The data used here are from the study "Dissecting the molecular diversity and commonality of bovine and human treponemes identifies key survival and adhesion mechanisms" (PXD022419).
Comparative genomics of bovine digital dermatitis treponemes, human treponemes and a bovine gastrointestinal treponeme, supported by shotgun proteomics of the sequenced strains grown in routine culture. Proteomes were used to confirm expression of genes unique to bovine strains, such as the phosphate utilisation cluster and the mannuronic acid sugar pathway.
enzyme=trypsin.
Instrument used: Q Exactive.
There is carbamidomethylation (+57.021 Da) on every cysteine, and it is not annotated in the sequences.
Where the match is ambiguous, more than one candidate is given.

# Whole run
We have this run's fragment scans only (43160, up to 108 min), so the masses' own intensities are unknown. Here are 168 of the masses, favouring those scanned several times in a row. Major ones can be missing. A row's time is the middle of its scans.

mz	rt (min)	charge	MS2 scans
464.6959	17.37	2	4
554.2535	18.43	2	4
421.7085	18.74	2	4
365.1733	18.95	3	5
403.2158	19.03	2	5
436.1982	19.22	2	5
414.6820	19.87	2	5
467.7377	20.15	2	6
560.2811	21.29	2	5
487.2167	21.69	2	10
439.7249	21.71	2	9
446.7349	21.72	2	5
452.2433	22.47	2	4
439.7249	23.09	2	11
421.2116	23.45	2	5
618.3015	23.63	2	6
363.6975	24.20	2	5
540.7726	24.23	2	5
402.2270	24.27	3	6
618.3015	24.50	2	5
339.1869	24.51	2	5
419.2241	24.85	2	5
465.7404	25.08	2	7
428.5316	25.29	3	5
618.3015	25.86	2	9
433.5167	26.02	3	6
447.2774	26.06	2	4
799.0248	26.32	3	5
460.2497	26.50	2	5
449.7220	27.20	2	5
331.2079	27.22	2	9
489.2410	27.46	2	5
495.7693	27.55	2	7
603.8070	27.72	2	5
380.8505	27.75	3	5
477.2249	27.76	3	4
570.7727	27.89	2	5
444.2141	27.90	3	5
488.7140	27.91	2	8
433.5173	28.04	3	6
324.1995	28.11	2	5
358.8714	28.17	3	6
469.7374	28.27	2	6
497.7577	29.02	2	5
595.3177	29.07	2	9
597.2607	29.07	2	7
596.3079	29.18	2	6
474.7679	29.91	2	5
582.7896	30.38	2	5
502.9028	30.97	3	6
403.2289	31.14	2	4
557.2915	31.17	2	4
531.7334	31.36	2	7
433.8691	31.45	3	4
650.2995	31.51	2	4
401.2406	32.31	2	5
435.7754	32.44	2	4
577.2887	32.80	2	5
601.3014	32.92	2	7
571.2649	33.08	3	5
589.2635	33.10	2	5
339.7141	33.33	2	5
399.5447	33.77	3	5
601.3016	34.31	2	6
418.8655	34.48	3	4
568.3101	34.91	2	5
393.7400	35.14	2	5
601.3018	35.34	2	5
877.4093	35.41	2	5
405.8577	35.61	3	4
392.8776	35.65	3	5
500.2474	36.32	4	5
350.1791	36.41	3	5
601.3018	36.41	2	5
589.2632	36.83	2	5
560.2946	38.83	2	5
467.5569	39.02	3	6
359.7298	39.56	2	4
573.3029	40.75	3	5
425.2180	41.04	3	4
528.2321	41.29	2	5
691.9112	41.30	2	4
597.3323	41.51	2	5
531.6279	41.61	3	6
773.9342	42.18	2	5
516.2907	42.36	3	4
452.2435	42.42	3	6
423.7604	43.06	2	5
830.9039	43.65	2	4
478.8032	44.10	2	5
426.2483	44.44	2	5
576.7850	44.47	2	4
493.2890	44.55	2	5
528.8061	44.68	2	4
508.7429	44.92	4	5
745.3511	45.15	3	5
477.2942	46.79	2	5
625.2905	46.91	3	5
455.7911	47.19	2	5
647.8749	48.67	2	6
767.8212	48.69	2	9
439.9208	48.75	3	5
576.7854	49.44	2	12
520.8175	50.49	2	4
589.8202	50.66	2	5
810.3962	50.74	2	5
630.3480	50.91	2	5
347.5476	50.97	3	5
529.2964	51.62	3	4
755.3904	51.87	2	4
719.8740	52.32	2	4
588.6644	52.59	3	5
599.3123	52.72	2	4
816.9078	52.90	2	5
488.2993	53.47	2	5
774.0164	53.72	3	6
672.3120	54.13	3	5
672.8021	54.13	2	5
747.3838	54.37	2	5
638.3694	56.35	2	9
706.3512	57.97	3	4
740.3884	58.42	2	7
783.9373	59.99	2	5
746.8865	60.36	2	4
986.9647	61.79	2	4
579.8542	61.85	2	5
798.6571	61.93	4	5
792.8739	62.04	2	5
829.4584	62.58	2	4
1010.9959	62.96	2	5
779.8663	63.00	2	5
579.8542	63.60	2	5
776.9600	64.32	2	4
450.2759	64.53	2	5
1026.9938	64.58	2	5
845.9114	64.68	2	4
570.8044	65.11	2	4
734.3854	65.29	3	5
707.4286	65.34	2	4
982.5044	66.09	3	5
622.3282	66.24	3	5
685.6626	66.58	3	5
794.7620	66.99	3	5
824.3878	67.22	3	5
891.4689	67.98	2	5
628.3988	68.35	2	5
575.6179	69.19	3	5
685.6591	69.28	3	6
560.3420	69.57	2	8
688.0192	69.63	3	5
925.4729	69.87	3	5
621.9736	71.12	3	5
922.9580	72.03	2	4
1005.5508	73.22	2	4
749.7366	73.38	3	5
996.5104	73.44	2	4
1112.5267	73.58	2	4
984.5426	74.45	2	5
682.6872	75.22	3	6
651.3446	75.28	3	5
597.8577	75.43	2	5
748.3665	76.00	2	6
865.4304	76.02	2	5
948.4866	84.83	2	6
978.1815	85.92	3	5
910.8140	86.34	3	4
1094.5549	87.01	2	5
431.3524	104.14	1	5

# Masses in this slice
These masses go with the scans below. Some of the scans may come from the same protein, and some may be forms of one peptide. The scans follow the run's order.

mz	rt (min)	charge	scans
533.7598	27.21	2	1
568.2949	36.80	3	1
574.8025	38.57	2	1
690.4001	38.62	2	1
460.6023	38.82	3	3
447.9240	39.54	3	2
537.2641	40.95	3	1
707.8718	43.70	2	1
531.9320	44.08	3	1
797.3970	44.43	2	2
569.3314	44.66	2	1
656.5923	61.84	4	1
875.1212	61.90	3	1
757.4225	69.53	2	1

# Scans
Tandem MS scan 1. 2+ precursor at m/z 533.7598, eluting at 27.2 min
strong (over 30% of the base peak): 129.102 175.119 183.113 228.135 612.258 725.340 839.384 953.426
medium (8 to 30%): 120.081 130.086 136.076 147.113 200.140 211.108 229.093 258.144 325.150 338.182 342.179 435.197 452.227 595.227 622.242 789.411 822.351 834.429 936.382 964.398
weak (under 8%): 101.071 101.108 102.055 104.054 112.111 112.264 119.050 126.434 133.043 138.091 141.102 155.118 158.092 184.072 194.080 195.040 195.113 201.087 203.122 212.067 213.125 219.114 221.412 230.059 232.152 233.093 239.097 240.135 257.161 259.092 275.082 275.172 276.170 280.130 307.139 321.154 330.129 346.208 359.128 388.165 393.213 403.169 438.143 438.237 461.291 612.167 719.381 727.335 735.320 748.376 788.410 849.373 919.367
Fragment ions:
175.119: y1
338.182: y2
452.227: y3
612.258: y4
725.340: y5
839.384: y6
953.426: y7
228.135: b2
342.179: b3
158.092: y1-NH3
321.154: y2-NH3
435.197: y3-NH3
595.227: y4-NH3
822.351: y6-NH3
211.108: b2-NH3
325.150: b3-NH3
438.237: b4-NH3
200.140: a2
229.093: NN internal
275.082: CN internal
388.165: NLC internal
438.143: CNY internal
133.043: Imm-C(cam)
136.076: Imm-Y
Best match: LNNLCNYR
Estimated confidence: 0.99

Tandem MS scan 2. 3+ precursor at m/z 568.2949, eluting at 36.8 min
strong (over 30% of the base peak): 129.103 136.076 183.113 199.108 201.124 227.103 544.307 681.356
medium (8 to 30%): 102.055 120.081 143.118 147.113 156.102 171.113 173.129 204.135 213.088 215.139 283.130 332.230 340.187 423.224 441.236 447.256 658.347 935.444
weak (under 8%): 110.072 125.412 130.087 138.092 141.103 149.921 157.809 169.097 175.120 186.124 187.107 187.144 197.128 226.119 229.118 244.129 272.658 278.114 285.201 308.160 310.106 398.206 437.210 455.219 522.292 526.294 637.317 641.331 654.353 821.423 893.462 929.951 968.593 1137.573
Fragment ions:
147.113: y1
204.135: y2
332.230: y3
447.256: y4
544.307: y5
272.658: y5 2+
658.347: y6
821.423: y7
935.444: y8
229.118: b2
455.219: b4
129.103: y1-H2O
130.087: y1-NH3
186.124: y2-H2O
187.107: y2-NH3
526.294: y5-H2O
641.331: y6-NH3
308.160: b3-H2O
437.210: b4-H2O
102.055: a1
201.124: a2
187.144: LT-CO internal
197.128: VP internal
199.108: PE-CO internal
213.088: PD internal
215.139: LT internal
227.103: PE internal
244.129: DK internal
278.114: NY internal
340.187: PEL internal
398.206: PDKG internal
441.236: PELT internal
136.076: Imm-Y
Best match: EVPELTVNYNPDKGK
Estimated confidence: 0.99

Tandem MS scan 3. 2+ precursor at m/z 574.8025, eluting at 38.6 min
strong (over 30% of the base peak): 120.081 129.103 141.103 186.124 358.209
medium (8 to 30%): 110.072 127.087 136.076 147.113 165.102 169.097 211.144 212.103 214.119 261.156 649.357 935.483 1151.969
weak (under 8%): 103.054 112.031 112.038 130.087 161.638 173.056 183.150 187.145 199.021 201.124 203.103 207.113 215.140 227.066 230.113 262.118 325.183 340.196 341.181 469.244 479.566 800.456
Fragment ions:
147.113: y1
261.156: y2
358.209: y3
935.483: y8
214.119: b2
129.103: y1-H2O
130.087: y1-NH3
340.196: y3-H2O
341.181: y3-NH3
469.244: y4-H2O
186.124: a2
187.145: TL-CO internal
212.103: PN internal
215.140: TL internal
120.081: Imm-F
Best match: NVSFTLEPNK
Estimated confidence: 0.75

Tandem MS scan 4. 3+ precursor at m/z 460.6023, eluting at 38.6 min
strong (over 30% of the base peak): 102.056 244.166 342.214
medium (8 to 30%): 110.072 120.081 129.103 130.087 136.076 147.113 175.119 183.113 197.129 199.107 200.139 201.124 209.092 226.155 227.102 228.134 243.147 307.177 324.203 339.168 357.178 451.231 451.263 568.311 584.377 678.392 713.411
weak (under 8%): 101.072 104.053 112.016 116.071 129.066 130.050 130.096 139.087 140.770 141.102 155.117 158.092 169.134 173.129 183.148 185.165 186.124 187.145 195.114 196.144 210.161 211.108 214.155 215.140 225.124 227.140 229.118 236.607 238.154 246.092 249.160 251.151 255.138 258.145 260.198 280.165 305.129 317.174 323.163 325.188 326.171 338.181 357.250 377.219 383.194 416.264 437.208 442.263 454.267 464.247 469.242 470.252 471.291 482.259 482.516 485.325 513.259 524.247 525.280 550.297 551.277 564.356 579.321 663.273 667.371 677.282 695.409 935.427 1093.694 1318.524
Fragment ions:
147.113: y1
244.166: y2
357.250: y3
471.291: y4
584.377: y5
713.411: y6
243.147: b2
342.214: b3
568.311: b5
667.371: b6
129.103: y1-H2O
130.087: y1-NH3
226.155: y2-H2O
227.140: y2-NH3
454.267: y4-NH3
695.409: y6-H2O
324.203: b3-H2O
325.188: b3-NH3
550.297: b5-H2O
551.277: b5-NH3
326.171: VPE internal
339.168: ELN-H2O internal
357.178: ELN internal
102.056: Imm-E
Best match: NKVPEVELNIPK
Estimated confidence: 0.99

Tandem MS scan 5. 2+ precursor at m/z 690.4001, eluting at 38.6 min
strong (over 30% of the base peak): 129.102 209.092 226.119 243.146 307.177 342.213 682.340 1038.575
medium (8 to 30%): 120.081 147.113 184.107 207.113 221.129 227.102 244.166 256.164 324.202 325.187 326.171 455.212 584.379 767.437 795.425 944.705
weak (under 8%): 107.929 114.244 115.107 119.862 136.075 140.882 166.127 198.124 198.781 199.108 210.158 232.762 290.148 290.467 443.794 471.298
Same neutral mass as scan 4, at another charge and at about the same time. Recurring here: that scan's b2, b3, y1, y2, y4 and y5.
Fragment ions:
147.113: y1
244.166: y2
471.298: y4
584.379: y5
1038.575: y9
243.146: b2
342.213: b3
129.102: y1-H2O
226.119: b2-NH3
324.202: b3-H2O
325.187: b3-NH3
199.108: PE-CO internal
209.092: PE-H2O internal
227.102: PE internal
326.171: VPE internal
455.212: PEVE internal
682.340: PEVELN internal
Best match: NKVPEVELNIPK
Estimated confidence: 0.99

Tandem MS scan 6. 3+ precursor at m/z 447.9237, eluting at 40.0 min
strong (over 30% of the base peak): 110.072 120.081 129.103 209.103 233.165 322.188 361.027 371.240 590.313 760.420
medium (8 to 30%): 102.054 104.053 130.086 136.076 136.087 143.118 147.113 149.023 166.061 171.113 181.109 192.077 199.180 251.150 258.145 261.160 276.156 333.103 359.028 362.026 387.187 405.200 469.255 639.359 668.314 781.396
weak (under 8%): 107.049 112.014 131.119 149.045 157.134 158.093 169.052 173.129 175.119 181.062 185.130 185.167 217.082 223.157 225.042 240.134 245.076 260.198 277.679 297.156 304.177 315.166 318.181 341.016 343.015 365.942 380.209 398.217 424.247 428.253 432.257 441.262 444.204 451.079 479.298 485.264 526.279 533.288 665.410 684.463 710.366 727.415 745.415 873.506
Fragment ions:
147.113: y1
276.156: y2
405.200: y3
533.288: y4
590.313: y5
760.420: y7
873.506: y8
209.103: b2
322.188: b3
469.255: b4
639.359: b6
129.103: y1-H2O
130.086: y1-NH3
258.145: y2-H2O
387.187: y3-H2O
428.253: y8-H2O 2+
304.177: b3-H2O
181.109: a2
441.262: a4
143.118: IG-CO internal
171.113: IG internal
223.157: HL-CO internal
233.165: LF-CO internal
251.150: HL internal
261.160: LF internal
297.156: GKE-H2O internal
315.166: GKE internal
318.181: FIG internal
398.217: HLF internal
102.054: Imm-E
110.072: Imm-H
120.081: Imm-F
Best match: AHLFIGLGKEEK
Estimated confidence: 0.99

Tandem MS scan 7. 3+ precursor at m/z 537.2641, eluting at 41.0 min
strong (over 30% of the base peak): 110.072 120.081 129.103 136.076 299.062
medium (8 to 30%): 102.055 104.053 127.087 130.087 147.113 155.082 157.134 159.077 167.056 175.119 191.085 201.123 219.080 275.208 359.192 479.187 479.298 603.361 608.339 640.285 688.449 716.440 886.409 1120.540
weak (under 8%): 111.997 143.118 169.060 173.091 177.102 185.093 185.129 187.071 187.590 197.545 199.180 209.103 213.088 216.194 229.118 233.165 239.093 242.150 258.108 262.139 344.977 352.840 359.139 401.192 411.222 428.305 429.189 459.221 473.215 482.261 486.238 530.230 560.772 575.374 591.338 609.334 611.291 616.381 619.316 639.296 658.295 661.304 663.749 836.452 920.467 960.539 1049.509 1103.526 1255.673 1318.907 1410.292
Fragment ions:
147.113: y1
411.222: y3
482.261: y4
619.316: y5
920.467: y8
1049.509: y9
1120.540: y10
560.772: y10 2+
219.080: b2
129.103: y1-H2O
130.087: y1-NH3
1103.526: y10-NH3
155.082: b2-CH4SO
359.139: b4-H2O
191.085: a2
258.108: AEG internal
473.215: HATY internal
102.055: Imm-E
104.053: Imm-M
110.072: Imm-H
136.076: Imm-Y
Best match: M[+15.9949]ASAIAEGMLHATYK
Estimated confidence: 0.99
Probably mixed in: GSFHTGALDLEGFKK (3+), giving y2 275.208, b4 429.189, y4 479.298, y5 608.339, b7 658.295, y7 836.452, b9 886.409

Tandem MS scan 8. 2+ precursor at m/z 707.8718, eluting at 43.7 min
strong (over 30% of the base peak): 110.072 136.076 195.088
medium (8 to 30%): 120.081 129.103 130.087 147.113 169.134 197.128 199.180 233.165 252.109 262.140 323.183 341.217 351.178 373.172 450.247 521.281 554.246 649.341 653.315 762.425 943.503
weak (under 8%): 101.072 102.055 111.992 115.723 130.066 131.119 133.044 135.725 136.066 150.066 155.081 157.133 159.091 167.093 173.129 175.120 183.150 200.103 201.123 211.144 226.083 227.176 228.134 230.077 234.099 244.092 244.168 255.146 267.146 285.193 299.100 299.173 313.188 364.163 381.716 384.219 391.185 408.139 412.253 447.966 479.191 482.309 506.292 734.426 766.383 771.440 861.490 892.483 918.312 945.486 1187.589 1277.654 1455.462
Fragment ions:
147.113: y1
262.140: y2
391.185: y3
554.246: y4
653.315: y5
195.088: b2
252.109: b3
351.178: b4
450.247: b5
521.281: b6
649.341: b7
762.425: b8
381.716: b8 2+
861.490: b9
129.103: y1-H2O
130.087: y1-NH3
373.172: y3-H2O
234.099: b3-H2O
167.093: a2
323.183: a4
734.426: a8
200.103: AQ internal
299.173: VAQ internal
313.188: AQL internal
341.217: QLV internal
408.139: YED internal
412.253: VAQL internal
101.072: Imm-Q
102.055: Imm-E
110.072: Imm-H
136.076: Imm-Y
Best match: HGGVVAQLVYEDK
Estimated confidence: 0.99

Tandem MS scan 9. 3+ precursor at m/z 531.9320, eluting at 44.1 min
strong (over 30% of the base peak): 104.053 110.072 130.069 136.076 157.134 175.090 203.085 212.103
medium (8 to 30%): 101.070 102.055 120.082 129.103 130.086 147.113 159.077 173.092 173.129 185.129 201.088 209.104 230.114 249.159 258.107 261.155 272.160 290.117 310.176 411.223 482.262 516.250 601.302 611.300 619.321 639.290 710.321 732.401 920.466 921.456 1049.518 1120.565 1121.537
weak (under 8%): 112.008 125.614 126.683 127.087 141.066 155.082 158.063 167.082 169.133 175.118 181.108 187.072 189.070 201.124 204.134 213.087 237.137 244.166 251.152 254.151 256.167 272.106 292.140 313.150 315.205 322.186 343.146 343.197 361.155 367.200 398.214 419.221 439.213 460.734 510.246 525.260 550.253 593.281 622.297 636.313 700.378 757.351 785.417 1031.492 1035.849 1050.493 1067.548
Against scan 7, the neutral mass is about 16.00 Da lighter. The peaks in common include that scan's y1, y3, y4, y5, y8 and y9. Moved by the same mass: that scan's b2 to 203.085.
Fragment ions:
147.113: y1
310.176: y2
411.223: y3
482.262: y4
619.321: y5
732.401: y6
920.466: y8
460.734: y8 2+
1049.518: y9
525.260: y9 2+
203.085: b2
290.117: b3
361.155: b4
129.103: y1-H2O
130.086: y1-NH3
601.302: y5-H2O
1031.492: y9-H2O
516.250: y9-H2O 2+
272.106: b3-H2O
343.146: b4-H2O
175.090: a2
141.066: AS-H2O internal
155.082: AT-H2O internal
157.134: AI-CO internal
159.077: AS internal
173.092: AT internal
181.108: HA-CO internal
185.129: AI internal
187.072: EG internal
189.070: GM internal
201.088: AE internal
209.104: HA internal
212.103: ASA-H2O internal
230.114: ASA internal
251.152: LH internal
254.151: SAI-H2O internal
256.167: AIA internal
258.107: AEG internal
272.160: SAI internal
322.186: LHA internal
343.197: ASAI internal
439.213: GMLH internal
102.055: Imm-E
104.053: Imm-M
110.072: Imm-H
136.076: Imm-Y
Best match: MASAIAEGMLHATYK
Estimated confidence: 0.99

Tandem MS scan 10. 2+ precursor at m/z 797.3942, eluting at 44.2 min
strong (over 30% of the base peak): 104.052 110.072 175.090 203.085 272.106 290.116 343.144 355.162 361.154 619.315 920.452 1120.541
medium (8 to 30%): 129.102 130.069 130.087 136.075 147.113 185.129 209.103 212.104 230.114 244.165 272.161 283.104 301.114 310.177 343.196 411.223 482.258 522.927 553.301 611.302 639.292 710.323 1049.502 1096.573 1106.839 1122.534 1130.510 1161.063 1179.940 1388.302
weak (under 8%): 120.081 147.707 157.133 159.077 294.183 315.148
Same neutral mass as scan 9, in a different charge state and at about the same time. The peaks in common include scan 9's b4, y1, y2, y3, y4, y5, y8 and y9.
Fragment ions:
147.113: y1
310.177: y2
411.223: y3
482.258: y4
619.315: y5
920.452: y8
1049.502: y9
1120.541: y10
203.085: b2
290.116: b3
361.154: b4
129.102: y1-H2O
130.087: y1-NH3
272.106: b3-H2O
343.144: b4-H2O
175.090: a2
157.133: AI-CO internal
159.077: AS internal
185.129: AI internal
209.103: HA internal
212.104: ASA-H2O internal
230.114: ASA internal
272.161: SAI internal
343.196: ASAI internal
104.052: Imm-M
110.072: Imm-H
136.075: Imm-Y
Best match: MASAIAEGMLHATYK
Estimated confidence: 0.99

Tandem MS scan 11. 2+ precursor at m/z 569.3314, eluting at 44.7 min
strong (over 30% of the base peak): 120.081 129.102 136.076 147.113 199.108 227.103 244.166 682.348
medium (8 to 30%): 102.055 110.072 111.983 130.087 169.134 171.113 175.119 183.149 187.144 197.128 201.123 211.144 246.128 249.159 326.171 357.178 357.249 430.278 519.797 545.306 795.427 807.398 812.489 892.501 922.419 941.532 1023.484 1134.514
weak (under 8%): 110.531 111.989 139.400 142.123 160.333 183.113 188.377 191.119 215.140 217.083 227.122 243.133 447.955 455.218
Relative to scan 4, the neutral mass is about 242.14 Da lighter. Shared peaks include scan 4's y1, y2 and y3. Shifted by that mass: scan 4's b5 to 326.171 (b3 here).
Fragment ions:
147.113: y1
244.166: y2
357.249: y3
812.489: y7
941.532: y8
519.797: y9 2+
197.128: b2
326.171: b3
129.102: y1-H2O
130.087: y1-NH3
169.134: a2
357.178: ELN internal
102.055: Imm-E
Best match: VPEVELNIPK
Estimated confidence: 0.99

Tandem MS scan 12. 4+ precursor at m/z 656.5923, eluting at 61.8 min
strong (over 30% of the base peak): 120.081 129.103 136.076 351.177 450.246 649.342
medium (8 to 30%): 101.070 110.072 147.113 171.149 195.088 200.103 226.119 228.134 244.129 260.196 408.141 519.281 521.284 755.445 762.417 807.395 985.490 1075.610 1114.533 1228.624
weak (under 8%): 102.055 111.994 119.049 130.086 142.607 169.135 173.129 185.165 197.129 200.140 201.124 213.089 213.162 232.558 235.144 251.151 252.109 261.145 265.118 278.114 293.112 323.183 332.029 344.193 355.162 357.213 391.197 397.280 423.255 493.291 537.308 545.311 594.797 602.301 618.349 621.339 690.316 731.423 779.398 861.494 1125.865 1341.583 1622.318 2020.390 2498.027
Relative to scan 8, this peptide measures about 1208.61 Da heavier. Recurring here: scan 8's b3, b4, b5, b6, b7, b8, b9 and y1.
Fragment ions:
147.113: y1
260.196: y2
423.255: y3
537.308: y4
985.490: y8
1114.533: y9
195.088: b2
252.109: b3
351.177: b4
450.246: b5
521.284: b6
261.145: b6 2+
649.342: b7
762.417: b8
861.494: b9
129.103: y1-H2O
130.086: y1-NH3
323.183: a4
493.291: a6
185.165: LV-CO internal
200.103: AQ internal
200.140: LN-CO internal
213.162: LV internal
228.134: LN internal
244.129: DK internal
265.118: YE-CO internal
278.114: NY internal
293.112: YE internal
357.213: DKI internal
391.197: YLN internal
408.141: YED internal
101.070: Imm-Q
102.055: Imm-E
110.072: Imm-H
136.076: Imm-Y
Best match: HGGVVAQLVYEDKIEGDYLNYLK
Estimated confidence: 0.99

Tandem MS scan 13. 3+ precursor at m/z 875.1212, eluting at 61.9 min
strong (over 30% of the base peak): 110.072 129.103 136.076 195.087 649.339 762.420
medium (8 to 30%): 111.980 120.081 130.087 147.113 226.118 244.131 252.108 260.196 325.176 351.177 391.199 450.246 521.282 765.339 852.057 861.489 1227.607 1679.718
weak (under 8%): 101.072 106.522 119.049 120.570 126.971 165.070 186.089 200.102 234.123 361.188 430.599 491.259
The same neutral mass as scan 12, at another charge and at about the same time. The peaks in common include scan 12's b4, b5, b6, b7, b8, b9, y1 and y2.
Fragment ions:
147.113: y1
260.196: y2
1227.607: y10
195.087: b2
252.108: b3
351.177: b4
450.246: b5
521.282: b6
649.339: b7
325.176: b7 2+
762.420: b8
861.489: b9
129.103: y1-H2O
130.087: y1-NH3
200.102: AQ internal
244.131: DK internal
391.199: YLN internal
101.072: Imm-Q
110.072: Imm-H
136.076: Imm-Y
Best match: HGGVVAQLVYEDKIEGDYLNYLK
Estimated confidence: 0.99

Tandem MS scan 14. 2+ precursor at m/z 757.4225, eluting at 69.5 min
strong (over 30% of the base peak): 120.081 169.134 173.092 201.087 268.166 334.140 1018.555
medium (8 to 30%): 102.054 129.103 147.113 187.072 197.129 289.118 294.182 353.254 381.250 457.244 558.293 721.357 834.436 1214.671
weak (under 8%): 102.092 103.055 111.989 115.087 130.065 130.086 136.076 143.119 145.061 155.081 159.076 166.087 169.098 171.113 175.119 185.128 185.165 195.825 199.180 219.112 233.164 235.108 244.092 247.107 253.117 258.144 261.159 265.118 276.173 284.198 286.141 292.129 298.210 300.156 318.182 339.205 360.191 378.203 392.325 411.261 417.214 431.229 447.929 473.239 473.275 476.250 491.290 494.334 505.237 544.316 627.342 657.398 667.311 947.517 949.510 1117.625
Fragment ions:
147.113: y1
294.182: y2
457.244: y3
558.293: y4
721.357: y5
834.436: y6
947.517: y7
1018.555: y8
1117.625: y9
1214.671: y10
201.087: b2
300.156: b3
129.103: y1-H2O
130.086: y1-NH3
276.173: y2-H2O
173.092: a2
143.119: VA-CO internal
169.134: VP-CO internal
171.113: VA internal
185.128: AL internal
197.129: VP internal
247.107: YT-H2O internal
265.118: YT internal
268.166: PVA internal
284.198: VAL internal
298.210: ALI internal
360.191: IYT-H2O internal
378.203: IYT internal
381.250: PVAL internal
494.334: PVALI internal
657.398: PVALIY internal
102.054: Imm-E
120.081: Imm-F
136.076: Imm-Y
Best match: AEVPVALIYTYFK
Estimated confidence: 0.99

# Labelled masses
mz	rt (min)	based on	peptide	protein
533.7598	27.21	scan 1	LNNLCNYR	pepA
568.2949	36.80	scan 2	EVPELTVNYNPDKGK	pepA
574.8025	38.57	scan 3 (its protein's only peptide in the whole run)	NVSFTLEPNK (uncertain)	a variant or close relative of ABC transporter ATP-binding protein (A0AAE6IRS6), if the peptide is right (rests on one peptide)
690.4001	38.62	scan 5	NKVPEVELNIPK	pepA
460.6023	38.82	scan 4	NKVPEVELNIPK	pepA
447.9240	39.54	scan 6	AHLFIGLGKEEK	pepA
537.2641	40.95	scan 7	M[+15.9949]ASAIAEGMLHATYK	pepA
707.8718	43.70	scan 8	HGGVVAQLVYEDK	pepA
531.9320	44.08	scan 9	MASAIAEGMLHATYK	pepA
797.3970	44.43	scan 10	MASAIAEGMLHATYK	pepA
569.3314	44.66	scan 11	VPEVELNIPK	pepA
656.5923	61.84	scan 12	HGGVVAQLVYEDKIEGDYLNYLK	pepA
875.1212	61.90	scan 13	HGGVVAQLVYEDKIEGDYLNYLK	pepA
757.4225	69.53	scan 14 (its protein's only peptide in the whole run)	AEVPVALIYTYFK	TetR family transcriptional regulator (S6A4I5) (rests on one peptide)

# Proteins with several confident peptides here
- Scans 1, 2, 4, 5, 6, 7, 8, 9, 10, 11, 12 and 13: 8 peptides of Probable cytosol aminopeptidase (pepA, S5ZYP5, Treponema pedis). These scans cover residues 8-30, 52-63, 83-117 and 127-141 of its 476 residues.